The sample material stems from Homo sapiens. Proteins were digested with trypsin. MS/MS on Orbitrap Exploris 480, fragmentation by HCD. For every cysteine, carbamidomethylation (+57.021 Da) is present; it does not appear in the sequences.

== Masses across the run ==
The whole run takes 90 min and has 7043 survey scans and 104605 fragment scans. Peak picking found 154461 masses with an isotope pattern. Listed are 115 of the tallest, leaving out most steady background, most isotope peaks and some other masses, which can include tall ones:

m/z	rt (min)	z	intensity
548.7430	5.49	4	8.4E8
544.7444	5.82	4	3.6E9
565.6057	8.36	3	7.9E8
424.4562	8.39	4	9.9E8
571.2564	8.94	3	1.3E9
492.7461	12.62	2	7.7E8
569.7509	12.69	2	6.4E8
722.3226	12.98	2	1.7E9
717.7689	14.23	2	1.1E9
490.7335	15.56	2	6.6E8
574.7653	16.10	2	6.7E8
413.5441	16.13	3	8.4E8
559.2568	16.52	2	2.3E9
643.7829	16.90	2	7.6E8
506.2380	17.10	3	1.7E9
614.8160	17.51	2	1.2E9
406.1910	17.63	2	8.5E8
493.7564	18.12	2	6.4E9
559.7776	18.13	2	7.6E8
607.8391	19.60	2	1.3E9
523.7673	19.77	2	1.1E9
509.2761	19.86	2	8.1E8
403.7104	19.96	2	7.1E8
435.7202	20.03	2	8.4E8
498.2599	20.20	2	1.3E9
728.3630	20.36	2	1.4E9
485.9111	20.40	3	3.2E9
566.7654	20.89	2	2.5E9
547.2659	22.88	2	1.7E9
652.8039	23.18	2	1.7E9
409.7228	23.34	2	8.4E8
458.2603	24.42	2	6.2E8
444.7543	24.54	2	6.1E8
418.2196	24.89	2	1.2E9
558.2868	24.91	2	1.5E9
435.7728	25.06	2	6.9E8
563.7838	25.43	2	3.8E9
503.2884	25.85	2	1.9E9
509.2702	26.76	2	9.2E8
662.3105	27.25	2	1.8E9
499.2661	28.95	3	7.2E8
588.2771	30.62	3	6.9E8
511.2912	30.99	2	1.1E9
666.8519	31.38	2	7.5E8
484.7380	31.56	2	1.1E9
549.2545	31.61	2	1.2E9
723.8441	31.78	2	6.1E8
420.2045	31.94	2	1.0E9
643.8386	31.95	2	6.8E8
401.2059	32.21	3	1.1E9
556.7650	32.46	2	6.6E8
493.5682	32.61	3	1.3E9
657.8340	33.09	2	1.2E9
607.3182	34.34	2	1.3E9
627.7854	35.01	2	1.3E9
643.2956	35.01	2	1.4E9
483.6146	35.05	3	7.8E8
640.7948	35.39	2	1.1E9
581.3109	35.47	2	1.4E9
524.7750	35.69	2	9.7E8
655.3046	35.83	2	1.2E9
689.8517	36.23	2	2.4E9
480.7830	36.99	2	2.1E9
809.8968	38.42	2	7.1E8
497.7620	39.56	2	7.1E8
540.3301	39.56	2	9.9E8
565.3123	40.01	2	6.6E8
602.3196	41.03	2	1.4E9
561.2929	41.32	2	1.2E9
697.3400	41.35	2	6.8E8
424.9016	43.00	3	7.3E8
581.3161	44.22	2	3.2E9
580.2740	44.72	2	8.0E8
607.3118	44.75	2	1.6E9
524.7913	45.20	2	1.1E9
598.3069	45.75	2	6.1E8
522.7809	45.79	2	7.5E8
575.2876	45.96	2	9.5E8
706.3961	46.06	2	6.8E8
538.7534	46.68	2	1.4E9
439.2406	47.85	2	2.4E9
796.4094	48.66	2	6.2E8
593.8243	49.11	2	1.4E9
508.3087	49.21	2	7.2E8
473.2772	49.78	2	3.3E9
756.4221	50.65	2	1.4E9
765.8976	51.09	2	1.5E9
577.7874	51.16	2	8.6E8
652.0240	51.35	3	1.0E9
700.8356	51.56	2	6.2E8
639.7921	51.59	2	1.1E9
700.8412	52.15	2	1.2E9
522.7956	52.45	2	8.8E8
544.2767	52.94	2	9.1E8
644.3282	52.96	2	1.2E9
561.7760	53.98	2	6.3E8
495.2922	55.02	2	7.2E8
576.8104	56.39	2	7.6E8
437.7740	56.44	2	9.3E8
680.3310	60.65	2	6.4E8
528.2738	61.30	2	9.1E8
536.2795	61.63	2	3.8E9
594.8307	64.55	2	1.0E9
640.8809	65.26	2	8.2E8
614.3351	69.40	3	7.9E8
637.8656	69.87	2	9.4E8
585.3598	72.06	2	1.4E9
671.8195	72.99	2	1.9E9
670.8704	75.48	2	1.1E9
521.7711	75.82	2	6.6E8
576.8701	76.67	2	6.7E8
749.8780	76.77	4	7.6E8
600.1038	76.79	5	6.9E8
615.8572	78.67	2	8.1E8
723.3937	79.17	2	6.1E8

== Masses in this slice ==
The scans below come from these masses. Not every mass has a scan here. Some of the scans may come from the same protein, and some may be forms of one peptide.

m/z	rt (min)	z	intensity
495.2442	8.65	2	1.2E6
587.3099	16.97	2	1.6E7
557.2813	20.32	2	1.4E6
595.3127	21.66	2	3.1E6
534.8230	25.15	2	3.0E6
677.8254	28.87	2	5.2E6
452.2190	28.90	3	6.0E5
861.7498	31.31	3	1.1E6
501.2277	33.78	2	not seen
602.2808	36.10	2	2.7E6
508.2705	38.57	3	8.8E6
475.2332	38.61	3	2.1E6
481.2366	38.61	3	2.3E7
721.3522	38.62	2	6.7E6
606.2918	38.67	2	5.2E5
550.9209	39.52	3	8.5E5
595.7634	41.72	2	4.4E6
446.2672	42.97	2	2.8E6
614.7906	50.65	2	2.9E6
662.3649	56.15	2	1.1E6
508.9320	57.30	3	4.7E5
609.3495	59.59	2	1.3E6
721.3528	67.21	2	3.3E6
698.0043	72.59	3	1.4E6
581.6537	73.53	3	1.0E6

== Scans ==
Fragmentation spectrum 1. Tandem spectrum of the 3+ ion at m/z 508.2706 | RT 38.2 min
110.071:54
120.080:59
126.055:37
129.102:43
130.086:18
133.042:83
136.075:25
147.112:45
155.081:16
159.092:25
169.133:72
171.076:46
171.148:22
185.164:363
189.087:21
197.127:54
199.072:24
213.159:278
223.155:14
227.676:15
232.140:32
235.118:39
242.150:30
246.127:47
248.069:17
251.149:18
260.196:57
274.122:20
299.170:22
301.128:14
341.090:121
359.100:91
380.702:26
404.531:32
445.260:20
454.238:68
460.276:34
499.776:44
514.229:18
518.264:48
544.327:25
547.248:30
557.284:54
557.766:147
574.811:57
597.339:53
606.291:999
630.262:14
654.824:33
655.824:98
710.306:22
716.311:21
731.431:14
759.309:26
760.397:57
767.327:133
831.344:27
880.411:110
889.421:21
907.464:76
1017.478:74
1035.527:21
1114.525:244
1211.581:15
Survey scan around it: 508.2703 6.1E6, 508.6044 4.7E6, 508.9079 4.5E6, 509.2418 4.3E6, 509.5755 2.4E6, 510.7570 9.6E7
Matched peaks:
mz,ion
232.140,y2
547.248,y5
710.306,y6
767.327,y7
880.411,y8
1017.478,y9
1114.525,y10
557.766,y10++
1211.581,y11
606.291,y11++
404.531,y11+++
655.824,y12++
213.159,b2
185.164,a2
169.133,int. VP-CO
197.127,int. VP
223.155,int. HL-CO
235.118,int. PH
251.149,int. HL
110.071,immonium H
136.075,immonium Y
Assignment: IVVPPHLGYGEEGR
Posterior probability: 99%
Source protein: Peptidyl-prolyl cis-trans isomerase FKBP9 (FKBP9, O95302)

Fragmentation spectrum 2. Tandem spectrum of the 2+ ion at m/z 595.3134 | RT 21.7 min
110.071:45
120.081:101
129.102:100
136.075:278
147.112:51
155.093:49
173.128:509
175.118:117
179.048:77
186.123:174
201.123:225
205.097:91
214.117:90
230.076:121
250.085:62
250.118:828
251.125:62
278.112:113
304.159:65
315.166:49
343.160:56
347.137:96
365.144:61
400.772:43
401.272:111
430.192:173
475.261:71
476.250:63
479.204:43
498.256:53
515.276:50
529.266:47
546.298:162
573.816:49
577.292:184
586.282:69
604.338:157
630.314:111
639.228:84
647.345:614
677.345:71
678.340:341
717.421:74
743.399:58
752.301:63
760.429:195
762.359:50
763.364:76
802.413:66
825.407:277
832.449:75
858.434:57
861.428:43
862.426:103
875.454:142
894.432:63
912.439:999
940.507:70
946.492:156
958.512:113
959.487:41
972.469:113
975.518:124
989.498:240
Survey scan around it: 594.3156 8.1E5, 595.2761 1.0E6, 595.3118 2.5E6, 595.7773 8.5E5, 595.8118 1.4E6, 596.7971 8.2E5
Matched peaks:
mz,ion
175.118,y1
304.159,y2
475.261,y3
546.298,y4
647.345,y5
760.429,y6
875.454,y7
989.498,y8
201.123,b2
315.166,b3
430.192,b4
529.266,y4-NH3
630.314,y5-NH3
743.399,y6-NH3
858.434,y7-NH3
972.469,y8-NH3
173.128,a2
343.160,int. LND
Assignment: SLNDITAK(+43.01)ER
Posterior probability: 90%
Source protein: ATP synthase peripheral stalk subunit OSCP, mitochondrial (ATP5PO, P48047)

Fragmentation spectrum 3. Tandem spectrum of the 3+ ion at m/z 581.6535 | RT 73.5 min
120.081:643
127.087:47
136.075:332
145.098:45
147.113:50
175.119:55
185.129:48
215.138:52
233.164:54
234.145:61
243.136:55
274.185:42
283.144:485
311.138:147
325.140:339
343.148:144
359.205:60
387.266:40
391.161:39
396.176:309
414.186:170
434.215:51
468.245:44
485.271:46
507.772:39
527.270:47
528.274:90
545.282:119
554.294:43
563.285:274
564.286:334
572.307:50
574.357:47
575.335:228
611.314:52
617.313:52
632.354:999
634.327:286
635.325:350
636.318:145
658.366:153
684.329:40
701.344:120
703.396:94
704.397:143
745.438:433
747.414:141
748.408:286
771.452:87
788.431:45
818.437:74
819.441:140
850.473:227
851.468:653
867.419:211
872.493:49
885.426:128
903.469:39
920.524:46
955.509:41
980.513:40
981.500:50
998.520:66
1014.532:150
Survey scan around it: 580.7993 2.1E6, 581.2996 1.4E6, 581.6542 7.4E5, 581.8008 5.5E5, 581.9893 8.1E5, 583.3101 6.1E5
Matched peaks:
mz,ion
175.119,y1
274.185,y2
387.266,y3
575.335,y5
632.354,y6
745.438,y7
243.136,b2
485.271,b4
701.344,b6
885.426,b8
998.520,b9
468.245,b4-NH3
684.329,b6-NH3
867.419,b8-H2O
434.215,b8-H2O++
980.513,b9-H2O
981.500,b9-NH3
215.138,a2
Assignment: LEAK(+43.01)TDPSILGGMIVR
Posterior probability: 80%
Close rivals: (+43.01)-LEAKTDPSILGGMIVR 5%
The site of the modification is ambiguous.
Source protein: ATP synthase peripheral stalk subunit OSCP, mitochondrial (ATP5PO, P48047)

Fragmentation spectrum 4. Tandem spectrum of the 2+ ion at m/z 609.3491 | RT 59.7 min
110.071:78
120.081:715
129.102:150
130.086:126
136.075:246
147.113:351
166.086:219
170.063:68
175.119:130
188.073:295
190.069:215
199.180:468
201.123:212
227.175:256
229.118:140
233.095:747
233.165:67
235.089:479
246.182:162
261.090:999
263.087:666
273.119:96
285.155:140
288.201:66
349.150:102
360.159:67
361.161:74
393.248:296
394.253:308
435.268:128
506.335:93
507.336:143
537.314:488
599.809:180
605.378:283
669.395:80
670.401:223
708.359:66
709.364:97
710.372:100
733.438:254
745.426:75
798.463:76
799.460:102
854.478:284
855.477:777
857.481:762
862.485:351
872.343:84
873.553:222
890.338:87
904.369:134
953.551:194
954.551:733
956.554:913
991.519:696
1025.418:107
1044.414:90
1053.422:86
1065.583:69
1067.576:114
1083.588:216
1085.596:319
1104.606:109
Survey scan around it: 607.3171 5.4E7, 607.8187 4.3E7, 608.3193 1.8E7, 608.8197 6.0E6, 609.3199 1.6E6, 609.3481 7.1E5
Matched peaks:
mz,ion
175.119,y1
288.201,y2
435.268,y3
605.378,y5
733.438,y6
862.485,y7
991.519,y8
1104.606,y9
227.175,b2
199.180,a2
120.081,immonium F
Assignment: LLEEQGIFLR
Posterior probability: 99%
Source protein: E3 ubiquitin-protein ligase UBR4 (UBR4, Q5T4S7)

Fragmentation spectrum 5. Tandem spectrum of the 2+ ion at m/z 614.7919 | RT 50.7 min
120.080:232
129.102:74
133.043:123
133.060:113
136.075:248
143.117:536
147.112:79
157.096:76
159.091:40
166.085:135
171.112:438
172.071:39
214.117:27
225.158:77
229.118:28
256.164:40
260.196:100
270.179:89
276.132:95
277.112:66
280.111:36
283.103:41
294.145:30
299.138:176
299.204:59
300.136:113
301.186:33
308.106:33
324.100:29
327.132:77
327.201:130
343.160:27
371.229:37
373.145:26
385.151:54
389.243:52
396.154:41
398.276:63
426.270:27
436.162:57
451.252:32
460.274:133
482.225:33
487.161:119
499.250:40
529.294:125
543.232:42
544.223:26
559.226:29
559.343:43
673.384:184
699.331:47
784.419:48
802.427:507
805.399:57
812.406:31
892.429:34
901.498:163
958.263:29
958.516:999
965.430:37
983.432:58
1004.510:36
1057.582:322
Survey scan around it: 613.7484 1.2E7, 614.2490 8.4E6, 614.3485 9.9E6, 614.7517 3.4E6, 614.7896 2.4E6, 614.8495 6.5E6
Matched peaks:
mz,ion
133.060,y1
373.145,b3
983.432,b8
229.118,y2-NH3
805.399,b7-H2O
965.430,b8-H2O
133.043,immonium C(cam)
159.091,immonium W
Assignment: EGWIHTVCIN
Posterior probability: 30%
Source protein: Complement factor H (CFH, P08603), if the peptide is right

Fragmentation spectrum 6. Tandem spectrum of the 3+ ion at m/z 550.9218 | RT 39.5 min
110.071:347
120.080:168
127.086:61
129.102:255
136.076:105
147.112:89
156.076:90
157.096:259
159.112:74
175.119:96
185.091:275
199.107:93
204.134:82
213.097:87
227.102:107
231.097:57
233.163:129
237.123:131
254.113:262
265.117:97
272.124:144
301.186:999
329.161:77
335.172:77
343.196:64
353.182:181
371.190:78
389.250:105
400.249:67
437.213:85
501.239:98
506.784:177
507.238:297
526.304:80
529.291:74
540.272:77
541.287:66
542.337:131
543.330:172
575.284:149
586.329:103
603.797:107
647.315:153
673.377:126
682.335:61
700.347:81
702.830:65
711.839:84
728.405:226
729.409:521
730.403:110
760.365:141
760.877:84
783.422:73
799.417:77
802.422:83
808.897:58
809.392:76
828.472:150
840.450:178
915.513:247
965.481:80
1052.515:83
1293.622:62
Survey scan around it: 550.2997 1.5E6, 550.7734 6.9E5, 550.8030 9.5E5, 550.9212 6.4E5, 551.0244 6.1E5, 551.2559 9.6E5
Matched peaks:
mz,ion
175.119,y1
389.250,y3
526.304,y4
673.377,y5
802.422,y6
965.481,y7
1052.515,y8
575.284,y9++
603.797,y10++
1293.622,y11
647.315,y11++
711.839,y12++
760.365,y13++
702.830,y12-H2O++
110.071,immonium H
120.080,immonium F
136.076,immonium Y
Assignment: MPESGPSYEFHLTR
Posterior probability: 99%
Source protein: ERO1-like protein alpha (ERO1A, Q96HE7)

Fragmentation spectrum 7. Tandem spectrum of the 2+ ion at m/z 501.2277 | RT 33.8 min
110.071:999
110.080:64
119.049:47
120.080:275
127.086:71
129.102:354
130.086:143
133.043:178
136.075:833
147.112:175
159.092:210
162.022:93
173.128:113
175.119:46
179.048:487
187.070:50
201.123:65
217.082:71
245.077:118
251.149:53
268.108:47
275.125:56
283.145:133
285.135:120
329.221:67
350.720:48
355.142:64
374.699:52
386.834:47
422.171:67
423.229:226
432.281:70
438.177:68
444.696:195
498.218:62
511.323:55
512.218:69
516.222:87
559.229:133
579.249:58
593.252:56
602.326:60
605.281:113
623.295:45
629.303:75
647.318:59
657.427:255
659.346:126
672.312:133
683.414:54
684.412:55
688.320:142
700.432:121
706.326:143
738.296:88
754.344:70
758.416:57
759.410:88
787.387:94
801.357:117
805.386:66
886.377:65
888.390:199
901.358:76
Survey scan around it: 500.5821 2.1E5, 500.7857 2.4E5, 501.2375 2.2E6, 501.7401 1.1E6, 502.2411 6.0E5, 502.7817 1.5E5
Matched peaks:
mz,ion
179.048,y1
516.222,y4
629.303,y5
187.070,b2
623.295,b5
498.218,y4-H2O
355.142,b3-H2O
605.281,b5-H2O
706.326,b6-H2O
805.386,b7-H2O
110.071,immonium H
133.043,immonium C(cam)
159.092,immonium W
Assignment: EGWIHTVC
Posterior probability: 99%
Source protein: Complement factor H (CFH, P08603)

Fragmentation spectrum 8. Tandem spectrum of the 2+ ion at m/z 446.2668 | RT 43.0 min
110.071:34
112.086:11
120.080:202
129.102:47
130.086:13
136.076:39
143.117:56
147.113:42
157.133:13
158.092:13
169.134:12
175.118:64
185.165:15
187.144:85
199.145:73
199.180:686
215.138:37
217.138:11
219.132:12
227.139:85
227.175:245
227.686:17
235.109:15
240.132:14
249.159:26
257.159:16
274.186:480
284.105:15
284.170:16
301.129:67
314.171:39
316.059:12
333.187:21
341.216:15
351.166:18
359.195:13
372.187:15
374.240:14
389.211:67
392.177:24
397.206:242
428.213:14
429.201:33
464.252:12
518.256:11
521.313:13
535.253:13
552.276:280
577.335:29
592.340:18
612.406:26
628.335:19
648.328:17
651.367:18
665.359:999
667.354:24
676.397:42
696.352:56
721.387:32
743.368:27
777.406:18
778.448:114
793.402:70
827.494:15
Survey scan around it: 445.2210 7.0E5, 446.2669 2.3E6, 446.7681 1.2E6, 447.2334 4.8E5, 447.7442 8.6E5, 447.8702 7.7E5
Matched peaks: -
Assignment: unidentified

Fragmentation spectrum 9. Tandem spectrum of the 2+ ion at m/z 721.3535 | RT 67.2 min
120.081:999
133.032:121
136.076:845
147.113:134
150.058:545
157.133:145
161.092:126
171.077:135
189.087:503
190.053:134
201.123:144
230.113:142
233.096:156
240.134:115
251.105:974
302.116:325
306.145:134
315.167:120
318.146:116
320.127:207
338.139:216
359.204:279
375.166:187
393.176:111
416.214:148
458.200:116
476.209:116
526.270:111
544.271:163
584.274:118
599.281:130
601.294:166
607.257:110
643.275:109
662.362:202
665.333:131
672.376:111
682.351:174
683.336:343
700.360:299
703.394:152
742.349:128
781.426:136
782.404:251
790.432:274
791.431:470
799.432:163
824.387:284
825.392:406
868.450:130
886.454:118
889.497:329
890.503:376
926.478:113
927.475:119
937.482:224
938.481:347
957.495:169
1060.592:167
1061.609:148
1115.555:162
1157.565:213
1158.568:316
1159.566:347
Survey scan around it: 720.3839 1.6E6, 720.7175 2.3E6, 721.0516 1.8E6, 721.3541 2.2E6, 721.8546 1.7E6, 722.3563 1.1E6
Matched peaks:
mz,ion
150.058,y1
251.105,y2
338.139,y3
643.275,y6
742.349,y7
201.123,b2
315.167,b3
416.214,b4
544.271,b5
601.294,b6
700.360,b7
799.432,b8
886.454,b9
957.495,b10
233.096,y2-H2O
320.127,y3-H2O
584.274,b6-NH3
682.351,b7-H2O
683.336,b7-NH3
781.426,b8-H2O
782.404,b8-NH3
868.450,b9-H2O
161.092,int. ST-CO
171.077,int. ST-H2O
189.087,int. ST
230.113,int. TQ
306.145,int. SAF
393.176,int. SAFS
120.081,immonium F
Assignment: LSNTQGVVSAFSTM
Posterior probability: 99%
Source protein: ATP synthase peripheral stalk subunit OSCP, mitochondrial (ATP5PO, P48047)

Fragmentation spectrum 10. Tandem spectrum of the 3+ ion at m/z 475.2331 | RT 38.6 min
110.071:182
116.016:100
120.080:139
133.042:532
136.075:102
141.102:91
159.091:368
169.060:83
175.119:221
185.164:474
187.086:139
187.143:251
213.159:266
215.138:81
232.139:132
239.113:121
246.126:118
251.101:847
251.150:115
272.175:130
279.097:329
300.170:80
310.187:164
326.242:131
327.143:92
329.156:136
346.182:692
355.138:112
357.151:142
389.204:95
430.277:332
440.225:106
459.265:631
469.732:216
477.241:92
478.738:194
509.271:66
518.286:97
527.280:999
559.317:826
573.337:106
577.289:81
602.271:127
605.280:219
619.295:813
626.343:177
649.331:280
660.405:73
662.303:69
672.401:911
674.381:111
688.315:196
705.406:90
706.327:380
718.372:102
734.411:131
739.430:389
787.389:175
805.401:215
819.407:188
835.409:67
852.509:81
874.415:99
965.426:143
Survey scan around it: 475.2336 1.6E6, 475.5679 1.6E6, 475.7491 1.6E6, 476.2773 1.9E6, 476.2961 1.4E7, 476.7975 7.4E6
Matched peaks:
mz,ion
175.119,y1
232.139,y2
346.182,y3
459.265,y4
619.295,y5
819.407,y7
478.738,y8++
169.060,b2
355.138,b3
605.280,b5
706.327,b6
805.401,b7
965.426,b8
329.156,y3-NH3
602.271,y5-NH3
469.732,y8-H2O++
688.315,b6-H2O
787.389,b7-H2O
327.143,a3
577.289,a5
110.071,immonium H
133.042,immonium C(cam)
159.091,immonium W
Assignment: (-18.01)-EGWIHTVCINGR
Posterior probability: 70%
Source protein: Complement factor H (CFH, P08603), if the peptide is right

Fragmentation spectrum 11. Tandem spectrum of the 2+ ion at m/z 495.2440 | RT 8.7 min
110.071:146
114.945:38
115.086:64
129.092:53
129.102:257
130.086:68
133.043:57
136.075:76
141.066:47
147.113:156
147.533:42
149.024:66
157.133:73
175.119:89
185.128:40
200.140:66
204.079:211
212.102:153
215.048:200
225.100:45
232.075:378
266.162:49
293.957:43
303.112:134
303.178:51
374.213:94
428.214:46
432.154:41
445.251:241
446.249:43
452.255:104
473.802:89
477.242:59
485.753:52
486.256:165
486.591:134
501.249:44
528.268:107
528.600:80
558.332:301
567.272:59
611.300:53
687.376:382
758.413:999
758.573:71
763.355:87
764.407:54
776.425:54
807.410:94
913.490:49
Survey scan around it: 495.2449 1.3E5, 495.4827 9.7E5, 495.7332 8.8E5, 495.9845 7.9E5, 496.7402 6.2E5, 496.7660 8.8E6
Matched peaks:
mz,ion
175.119,y1
303.178,y2
374.213,y3
445.251,y4
558.332,y5
687.376,y6
758.413,y7
232.075,b2
303.112,b3
432.154,b4
204.079,a2
157.133,int. IA-CO
185.128,int. IA
133.043,immonium C(cam)
Assignment: ACAEIAAQR
Posterior probability: 99%
Source protein: E3 ubiquitin-protein ligase UBR4 (UBR4, Q5T4S7)

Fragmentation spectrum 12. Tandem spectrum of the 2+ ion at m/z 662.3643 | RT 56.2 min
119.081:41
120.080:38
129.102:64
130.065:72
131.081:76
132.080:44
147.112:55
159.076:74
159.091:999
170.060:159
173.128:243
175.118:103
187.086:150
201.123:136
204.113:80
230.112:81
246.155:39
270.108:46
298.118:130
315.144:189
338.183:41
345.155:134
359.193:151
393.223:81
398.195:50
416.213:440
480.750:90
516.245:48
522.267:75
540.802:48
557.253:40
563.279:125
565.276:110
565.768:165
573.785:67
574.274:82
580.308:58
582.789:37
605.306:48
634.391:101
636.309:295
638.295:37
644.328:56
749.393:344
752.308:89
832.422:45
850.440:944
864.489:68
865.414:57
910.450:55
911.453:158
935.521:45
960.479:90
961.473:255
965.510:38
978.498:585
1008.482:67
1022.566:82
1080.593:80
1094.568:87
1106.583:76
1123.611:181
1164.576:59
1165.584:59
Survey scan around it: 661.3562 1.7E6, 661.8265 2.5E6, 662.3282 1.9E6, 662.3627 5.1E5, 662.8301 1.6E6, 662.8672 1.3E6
Matched peaks:
mz,ion
175.118,y1
338.183,y2
580.308,y4
864.489,y6
935.521,y7
1022.566,y8
1123.611,y9
201.123,b2
563.279,y4-NH3
1106.583,y9-NH3
173.128,a2
Assignment: TVTSALK(+43.01)ELYR
Posterior probability: 40%
Source protein: EH domain-containing protein 2 (EHD2, Q9NZN4), if the peptide is right

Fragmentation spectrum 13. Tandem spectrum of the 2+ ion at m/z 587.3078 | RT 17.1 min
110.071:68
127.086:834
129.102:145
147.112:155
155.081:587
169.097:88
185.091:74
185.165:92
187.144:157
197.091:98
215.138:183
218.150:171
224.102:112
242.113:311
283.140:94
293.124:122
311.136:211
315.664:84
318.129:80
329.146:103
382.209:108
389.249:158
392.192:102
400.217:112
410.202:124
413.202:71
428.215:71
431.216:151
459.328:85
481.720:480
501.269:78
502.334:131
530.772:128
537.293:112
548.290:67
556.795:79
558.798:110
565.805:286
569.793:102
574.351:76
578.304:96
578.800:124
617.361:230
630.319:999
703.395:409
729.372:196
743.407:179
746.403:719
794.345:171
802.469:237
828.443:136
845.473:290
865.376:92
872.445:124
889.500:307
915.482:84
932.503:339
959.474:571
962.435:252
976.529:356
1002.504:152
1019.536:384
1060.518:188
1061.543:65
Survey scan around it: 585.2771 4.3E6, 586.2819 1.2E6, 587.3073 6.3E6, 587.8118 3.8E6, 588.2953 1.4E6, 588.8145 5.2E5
Matched peaks:
mz,ion
630.319,y5
315.664,y5++
743.407,y6
872.445,y7
959.474,y8
1060.518,y9
530.772,y9++
215.138,b2
431.216,b4
428.215,y7-NH3++
413.202,b4-H2O
187.144,a2
578.304,parent-H2O++
578.800,parent-NH3++
318.129,int. TSE
Assignment: ITSEIPQTER
Posterior probability: 99%
Source protein: SAP domain-containing ribonucleoprotein (SARNP, P82979)

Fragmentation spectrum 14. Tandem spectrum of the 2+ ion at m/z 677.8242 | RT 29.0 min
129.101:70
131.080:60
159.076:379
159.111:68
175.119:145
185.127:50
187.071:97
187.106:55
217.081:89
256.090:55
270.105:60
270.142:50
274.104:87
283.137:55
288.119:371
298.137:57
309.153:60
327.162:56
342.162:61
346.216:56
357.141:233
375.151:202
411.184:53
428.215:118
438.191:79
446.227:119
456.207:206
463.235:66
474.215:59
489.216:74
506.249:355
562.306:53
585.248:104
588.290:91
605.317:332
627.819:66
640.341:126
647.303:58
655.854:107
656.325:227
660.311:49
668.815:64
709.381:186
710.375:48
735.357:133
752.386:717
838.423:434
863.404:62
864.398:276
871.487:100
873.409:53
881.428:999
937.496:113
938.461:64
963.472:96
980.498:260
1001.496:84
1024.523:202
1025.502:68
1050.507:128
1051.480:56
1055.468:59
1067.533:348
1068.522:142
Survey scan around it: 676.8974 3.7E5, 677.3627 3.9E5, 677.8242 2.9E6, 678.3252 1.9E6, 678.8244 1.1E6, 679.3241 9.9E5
Matched peaks:
mz,ion
175.119,y1
346.216,y2
506.249,y3
605.317,y4
752.386,y5
881.428,y6
980.498,y7
1067.533,y8
159.076,b2
288.119,b3
375.151,b4
474.215,b5
588.290,y4-NH3
735.357,y5-NH3
864.398,y6-NH3
963.472,y7-NH3
1050.507,y8-NH3
270.105,b3-H2O
357.141,b4-H2O
456.207,b5-H2O
585.248,b6-H2O
131.080,a2
446.227,a5
668.815,parent-H2O++
159.111,int. SV-CO
187.071,int. GE
187.106,int. SV
217.081,int. ES
256.090,int. GES-H2O
274.104,int. GES
Assignment: TGESVEFVCK(+43.01)R
Posterior probability: 90%
Source protein: Complement factor H (CFH, P08603)

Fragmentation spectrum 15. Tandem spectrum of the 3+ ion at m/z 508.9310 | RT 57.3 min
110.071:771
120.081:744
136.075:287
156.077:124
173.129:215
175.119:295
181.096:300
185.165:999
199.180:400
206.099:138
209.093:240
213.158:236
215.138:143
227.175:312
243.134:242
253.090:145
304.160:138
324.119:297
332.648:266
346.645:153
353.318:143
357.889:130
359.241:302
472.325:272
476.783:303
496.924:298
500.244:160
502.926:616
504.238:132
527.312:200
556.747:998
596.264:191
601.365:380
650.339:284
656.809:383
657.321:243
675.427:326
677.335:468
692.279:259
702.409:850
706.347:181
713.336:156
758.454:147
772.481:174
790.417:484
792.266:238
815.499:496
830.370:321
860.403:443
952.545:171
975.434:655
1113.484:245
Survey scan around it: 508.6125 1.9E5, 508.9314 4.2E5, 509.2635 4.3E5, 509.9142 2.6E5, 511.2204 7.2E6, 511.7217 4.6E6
Matched peaks:
mz,ion
175.119,y1
359.241,y3
472.325,y4
601.365,y5
702.409,y6
815.499,y7
952.545,y8
476.783,y8++
527.312,y9++
650.339,y11++
209.093,b2-NH3
324.119,b3-NH3
692.279,b6-H2O
346.645,b6-H2O++
502.926,parent-H2O+++
110.071,immonium H
Assignment: QPDMTHLTELALR
Posterior probability: 99%
Source protein: VPS35 endosomal protein-sorting factor-like (VPS35L, Q7Z3J2)

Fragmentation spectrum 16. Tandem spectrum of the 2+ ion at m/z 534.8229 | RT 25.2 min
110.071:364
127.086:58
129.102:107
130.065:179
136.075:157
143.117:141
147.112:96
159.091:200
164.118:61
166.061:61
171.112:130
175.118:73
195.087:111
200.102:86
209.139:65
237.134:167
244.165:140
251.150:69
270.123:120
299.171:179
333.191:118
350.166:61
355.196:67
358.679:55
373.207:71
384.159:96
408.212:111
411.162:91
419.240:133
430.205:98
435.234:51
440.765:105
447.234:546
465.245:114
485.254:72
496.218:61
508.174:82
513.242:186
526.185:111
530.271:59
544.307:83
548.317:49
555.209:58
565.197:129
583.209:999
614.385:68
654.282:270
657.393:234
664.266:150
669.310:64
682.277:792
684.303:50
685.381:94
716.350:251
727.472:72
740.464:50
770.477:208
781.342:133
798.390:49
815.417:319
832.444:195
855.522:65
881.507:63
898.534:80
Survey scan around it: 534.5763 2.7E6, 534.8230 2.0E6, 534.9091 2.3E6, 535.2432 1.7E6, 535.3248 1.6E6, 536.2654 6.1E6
Matched peaks:
mz,ion
147.112,y1
244.165,y2
373.207,y3
544.307,y4
657.393,y5
770.477,y6
898.534,y7
171.112,b2
299.171,b3
129.102,y1-H2O
355.196,y3-H2O
881.507,y7-NH3
440.765,y7-H2O++
143.117,a2
Assignment: VAQILK(+43.01)EPK
Posterior probability: 90%
Source protein: ATP synthase peripheral stalk subunit OSCP, mitochondrial (ATP5PO, P48047)

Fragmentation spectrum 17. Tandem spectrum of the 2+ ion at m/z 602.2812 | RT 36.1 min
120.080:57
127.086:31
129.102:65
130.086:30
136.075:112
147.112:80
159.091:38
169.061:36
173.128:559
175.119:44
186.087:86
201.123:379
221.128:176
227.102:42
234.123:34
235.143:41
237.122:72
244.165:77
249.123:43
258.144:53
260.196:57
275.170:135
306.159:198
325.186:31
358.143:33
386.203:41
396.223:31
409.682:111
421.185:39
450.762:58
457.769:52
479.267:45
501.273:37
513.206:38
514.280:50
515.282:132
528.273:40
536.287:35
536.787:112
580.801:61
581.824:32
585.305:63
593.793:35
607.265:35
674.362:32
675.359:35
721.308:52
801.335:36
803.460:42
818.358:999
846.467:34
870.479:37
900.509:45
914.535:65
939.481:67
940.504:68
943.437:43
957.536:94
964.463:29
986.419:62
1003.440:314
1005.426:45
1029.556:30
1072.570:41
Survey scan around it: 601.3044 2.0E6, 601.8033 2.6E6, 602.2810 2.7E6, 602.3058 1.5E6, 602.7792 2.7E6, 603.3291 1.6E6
Matched peaks: -
Assignment: unidentified

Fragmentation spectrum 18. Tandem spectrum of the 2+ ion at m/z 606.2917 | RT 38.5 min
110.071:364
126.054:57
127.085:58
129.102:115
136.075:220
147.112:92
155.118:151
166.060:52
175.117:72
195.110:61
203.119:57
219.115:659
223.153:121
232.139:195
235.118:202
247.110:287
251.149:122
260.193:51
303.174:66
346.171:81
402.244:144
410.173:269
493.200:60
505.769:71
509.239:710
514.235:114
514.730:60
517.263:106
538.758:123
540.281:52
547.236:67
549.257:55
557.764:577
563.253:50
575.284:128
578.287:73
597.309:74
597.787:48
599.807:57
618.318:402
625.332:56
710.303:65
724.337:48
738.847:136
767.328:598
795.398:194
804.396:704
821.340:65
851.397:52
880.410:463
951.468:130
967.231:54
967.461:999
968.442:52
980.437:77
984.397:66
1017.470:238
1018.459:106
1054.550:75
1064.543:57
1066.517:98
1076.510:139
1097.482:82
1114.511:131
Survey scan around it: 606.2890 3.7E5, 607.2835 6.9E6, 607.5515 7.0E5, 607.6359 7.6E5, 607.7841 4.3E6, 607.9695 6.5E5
Against scan 1, the neutral mass is about 311.22 Da lighter. The peaks in common include that scan's y2, y5, y6, y7, y8, y9, y10 and y10++.
Matched peaks:
mz,ion
175.117,y1
232.139,y2
547.236,y5
710.303,y6
767.328,y7
880.410,y8
1017.470,y9
509.239,y9++
1114.511,y10
557.764,y10++
195.110,b2
851.397,b8
980.437,b9
1097.482,y10-NH3
549.257,y10-NH3++
110.071,immonium H
136.075,immonium Y
Assignment: PPHLGYGEEGR
Posterior probability: 99%
Source protein: Peptidyl-prolyl cis-trans isomerase FKBP9 (FKBP9, O95302)

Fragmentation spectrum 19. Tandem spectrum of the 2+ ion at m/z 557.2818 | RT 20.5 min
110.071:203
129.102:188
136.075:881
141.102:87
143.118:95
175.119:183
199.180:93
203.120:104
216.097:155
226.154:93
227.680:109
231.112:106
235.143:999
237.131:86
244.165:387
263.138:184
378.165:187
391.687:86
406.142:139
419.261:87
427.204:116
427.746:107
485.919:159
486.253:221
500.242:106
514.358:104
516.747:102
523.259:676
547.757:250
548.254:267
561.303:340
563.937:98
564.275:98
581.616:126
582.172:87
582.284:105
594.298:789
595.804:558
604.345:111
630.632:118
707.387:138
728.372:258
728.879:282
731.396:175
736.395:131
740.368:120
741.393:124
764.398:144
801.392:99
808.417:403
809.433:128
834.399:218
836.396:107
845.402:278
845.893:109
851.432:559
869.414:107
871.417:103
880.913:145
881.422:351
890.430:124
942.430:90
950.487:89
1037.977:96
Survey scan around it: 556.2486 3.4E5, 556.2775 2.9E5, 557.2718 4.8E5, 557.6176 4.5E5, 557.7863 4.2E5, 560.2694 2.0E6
Matched peaks:
mz,ion
419.261,y3
736.395,y6
851.432,y7
950.487,y8
263.138,b2
378.165,b3
129.102,y1-H2O
834.399,y7-NH3
235.143,a2
136.075,immonium Y
Assignment: YVDMSVK(+43.01)TK
Posterior probability: 50%
Source protein: ATP synthase peripheral stalk subunit OSCP, mitochondrial (ATP5PO, P48047), if the peptide is right

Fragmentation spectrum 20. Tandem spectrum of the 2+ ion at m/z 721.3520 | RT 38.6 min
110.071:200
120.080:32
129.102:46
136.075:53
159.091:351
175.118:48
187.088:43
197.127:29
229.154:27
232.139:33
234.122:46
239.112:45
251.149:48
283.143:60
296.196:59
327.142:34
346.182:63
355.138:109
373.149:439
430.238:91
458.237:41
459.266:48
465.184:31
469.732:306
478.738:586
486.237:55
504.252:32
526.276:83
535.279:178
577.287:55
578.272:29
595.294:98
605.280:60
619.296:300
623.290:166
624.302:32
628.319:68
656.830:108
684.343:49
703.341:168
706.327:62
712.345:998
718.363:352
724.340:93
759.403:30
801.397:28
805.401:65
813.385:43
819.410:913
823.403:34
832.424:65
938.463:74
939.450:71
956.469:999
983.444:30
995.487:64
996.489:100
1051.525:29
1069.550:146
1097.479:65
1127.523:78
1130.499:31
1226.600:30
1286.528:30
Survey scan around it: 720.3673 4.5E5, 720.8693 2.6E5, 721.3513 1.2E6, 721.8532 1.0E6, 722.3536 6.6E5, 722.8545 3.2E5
Relative to scan 7, the neutral mass is about 440.25 Da heavier. Shared peaks include that scan's b5. Shifted by that mass: scan 7's y1 to 619.296 (y5 here), y4 to 956.469 (y8 here), y5 to 1069.550 (y9 here).
Matched peaks:
mz,ion
175.118,y1
232.139,y2
346.182,y3
459.266,y4
619.296,y5
718.363,y6
819.410,y7
956.469,y8
478.738,y8++
1069.550,y9
535.279,y9++
628.319,y10++
656.830,y11++
373.149,b3
486.237,b4
623.290,b5
724.340,b6
823.403,b7
983.444,b8
801.397,y7-H2O
938.463,y8-H2O
939.450,y8-NH3
469.732,y8-H2O++
526.276,y9-H2O++
355.138,b3-H2O
605.280,b5-H2O
706.327,b6-H2O
805.401,b7-H2O
458.237,a4
595.294,a5
712.345,parent-H2O++
239.112,int. HT
251.149,int. IH
110.071,immonium H
159.091,immonium W
Assignment: EGWIHTVCINGR
Posterior probability: 99%
Source protein: Complement factor H (CFH, P08603)

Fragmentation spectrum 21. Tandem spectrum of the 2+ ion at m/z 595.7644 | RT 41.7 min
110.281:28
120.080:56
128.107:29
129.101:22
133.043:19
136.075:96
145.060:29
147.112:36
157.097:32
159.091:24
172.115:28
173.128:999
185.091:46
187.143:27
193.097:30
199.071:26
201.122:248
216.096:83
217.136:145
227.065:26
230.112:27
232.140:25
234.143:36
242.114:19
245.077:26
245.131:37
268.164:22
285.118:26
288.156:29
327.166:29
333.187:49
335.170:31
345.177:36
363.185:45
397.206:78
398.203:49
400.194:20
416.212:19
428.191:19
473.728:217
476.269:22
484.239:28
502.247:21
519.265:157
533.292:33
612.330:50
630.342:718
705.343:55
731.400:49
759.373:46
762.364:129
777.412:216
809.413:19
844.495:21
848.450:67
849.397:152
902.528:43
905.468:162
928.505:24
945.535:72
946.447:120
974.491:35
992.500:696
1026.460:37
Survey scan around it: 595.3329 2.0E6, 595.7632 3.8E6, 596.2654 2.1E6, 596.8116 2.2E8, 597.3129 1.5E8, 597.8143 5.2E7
Matched peaks:
mz,ion
232.140,y2
333.187,y3
519.265,y4
705.343,y5
762.364,y6
849.397,y7
946.447,y8
473.728,y8++
245.077,b2
227.065,b2-H2O
159.091,immonium W
Assignment: EDPSGWWTGR
Posterior probability: 99%
Source protein: Unconventional myosin-Ie (MYO1E, Q12965)

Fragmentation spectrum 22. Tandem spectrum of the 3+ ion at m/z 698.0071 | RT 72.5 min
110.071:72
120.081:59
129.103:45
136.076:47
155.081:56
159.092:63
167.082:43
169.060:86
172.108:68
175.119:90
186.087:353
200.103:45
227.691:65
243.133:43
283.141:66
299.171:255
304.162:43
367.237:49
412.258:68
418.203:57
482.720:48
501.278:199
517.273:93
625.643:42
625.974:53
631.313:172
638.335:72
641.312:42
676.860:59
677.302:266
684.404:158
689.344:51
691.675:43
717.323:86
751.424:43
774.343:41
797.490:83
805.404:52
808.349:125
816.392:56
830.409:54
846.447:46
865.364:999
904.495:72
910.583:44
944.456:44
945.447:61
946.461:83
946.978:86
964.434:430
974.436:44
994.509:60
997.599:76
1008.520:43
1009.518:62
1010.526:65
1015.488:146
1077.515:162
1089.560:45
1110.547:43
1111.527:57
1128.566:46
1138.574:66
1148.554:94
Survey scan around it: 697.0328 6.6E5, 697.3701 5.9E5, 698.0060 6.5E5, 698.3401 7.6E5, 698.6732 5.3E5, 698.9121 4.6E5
Matched peaks:
mz,ion
175.119,y1
304.162,y2
418.203,y3
517.273,y4
677.302,y5
808.349,y6
865.364,y7
964.434,y8
482.720,y8++
1077.515,y9
1148.554,y10
186.087,b2
299.171,b3
412.258,b4
816.392,b8
944.456,b9
1015.488,b10
1128.566,b11
945.447,y17-NH3++
169.060,b2-NH3
172.108,int. QA-CO
200.103,int. QA
Assignment: GQLITGMDQALVGMCVNER
Posterior probability: 90%
Source protein: Peptidyl-prolyl cis-trans isomerase FKBP9 (FKBP9, O95302)

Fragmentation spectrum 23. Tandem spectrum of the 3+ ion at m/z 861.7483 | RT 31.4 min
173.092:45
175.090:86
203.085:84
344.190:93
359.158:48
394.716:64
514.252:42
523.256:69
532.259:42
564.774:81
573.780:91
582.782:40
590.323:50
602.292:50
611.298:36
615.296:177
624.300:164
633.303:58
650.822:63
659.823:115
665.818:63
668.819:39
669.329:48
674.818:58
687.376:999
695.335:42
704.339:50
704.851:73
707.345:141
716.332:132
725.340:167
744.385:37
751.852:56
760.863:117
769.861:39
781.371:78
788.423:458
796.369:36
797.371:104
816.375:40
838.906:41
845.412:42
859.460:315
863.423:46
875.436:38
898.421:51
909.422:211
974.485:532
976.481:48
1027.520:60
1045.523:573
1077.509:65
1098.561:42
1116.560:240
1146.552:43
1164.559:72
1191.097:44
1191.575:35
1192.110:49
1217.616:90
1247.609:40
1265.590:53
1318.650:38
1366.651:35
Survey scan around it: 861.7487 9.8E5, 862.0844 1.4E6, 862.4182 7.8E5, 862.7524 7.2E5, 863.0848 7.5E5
Matched peaks:
mz,ion
590.323,y6
687.376,y7
344.190,y7++
788.423,y8
394.716,y8++
859.460,y9
974.485,y10
1045.523,y11
1116.560,y12
1217.616,y13
1318.650,y14
659.823,y14++
1191.097,y26++
203.085,b2
781.371,b8
909.422,b10
1077.509,b12
1164.559,b13
582.782,b13++
1265.590,b14
633.303,b14++
1366.651,b15
769.861,b17++
898.421,b20++
1027.520,y11-H2O
514.252,y11-H2O++
1098.561,y12-H2O
650.822,y14-H2O++
1146.552,b13-H2O
573.780,b13-H2O++
624.300,b14-H2O++
674.818,b15-H2O++
725.340,b16-H2O++
760.863,b17-H2O++
796.369,b18-H2O++
175.090,a2
173.092,int. TA
359.158,int. TAAD
Assignment: MAPGSSHLGAPASTTTAADATPSGSLAR
Posterior probability: 99%
Source protein: Coronin-1B (CORO1B, Q9BR76)

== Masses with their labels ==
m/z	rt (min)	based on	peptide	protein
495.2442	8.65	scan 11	ACAEIAAQR	UBR4
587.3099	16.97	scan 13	ITSEIPQTER	SARNP
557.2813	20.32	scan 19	YVDMSVK(+43.01)TK (only a guess)	ATP5PO, if the peptide is right
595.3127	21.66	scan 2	SLNDITAK(+43.01)ER	ATP5PO
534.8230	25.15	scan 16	VAQILK(+43.01)EPK	ATP5PO
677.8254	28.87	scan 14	TGESVEFVCK(+43.01)R	CFH
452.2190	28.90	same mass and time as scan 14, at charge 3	TGESVEFVCK(+43.01)R	CFH
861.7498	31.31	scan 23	MAPGSSHLGAPASTTTAADATPSGSLAR	CORO1B
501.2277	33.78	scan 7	EGWIHTVC	CFH
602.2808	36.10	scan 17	unassigned	-
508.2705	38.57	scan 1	IVVPPHLGYGEEGR	FKBP9
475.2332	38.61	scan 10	(-18.01)-EGWIHTVCINGR (uncertain)	CFH, if the peptide is right
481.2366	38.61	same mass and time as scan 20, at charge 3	EGWIHTVCINGR	CFH
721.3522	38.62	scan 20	EGWIHTVCINGR	CFH
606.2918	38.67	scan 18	PPHLGYGEEGR	FKBP9
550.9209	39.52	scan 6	MPESGPSYEFHLTR	ERO1A
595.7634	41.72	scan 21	EDPSGWWTGR	MYO1E
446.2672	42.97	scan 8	unassigned	-
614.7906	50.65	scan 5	EGWIHTVCIN (only a guess)	CFH, if the peptide is right
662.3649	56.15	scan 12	TVTSALK(+43.01)ELYR (only a guess)	EHD2, if the peptide is right
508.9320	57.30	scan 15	QPDMTHLTELALR	VPS35L
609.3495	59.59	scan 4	LLEEQGIFLR	UBR4
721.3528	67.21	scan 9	LSNTQGVVSAFSTM	ATP5PO
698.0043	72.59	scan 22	GQLITGMDQALVGMCVNER	FKBP9
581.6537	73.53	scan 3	LEAK(+43.01)TDPSILGGMIVR (site uncertain)	ATP5PO

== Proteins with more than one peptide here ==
- Scans 1, 18 and 22: 3 peptides of Peptidyl-prolyl cis-trans isomerase FKBP9 (FKBP9, O95302). These scans cover residues 88-106 and 333-346 of its 570 residues.
- Scans 2, 3, 9 and 16: 4 peptides of ATP synthase peripheral stalk subunit OSCP, mitochondrial (ATP5PO, P48047). These scans cover residues 65-73, 91-100, 118-131 and 173-188 of its 213 residues. Scan 19 may belong here too.
- Scans 4 and 11: 2 peptides of E3 ubiquitin-protein ligase UBR4 (UBR4, Q5T4S7). These scans cover residues 3243-3252 and 3278-3286 of its 5183 residues.
- Scans 7, 14 and 20: 3 peptides of Complement factor H (CFH, P08603). These scans cover residues 785-796 and 1193-1203 of its 1231 residues. Scans 5 and 10 may belong here too.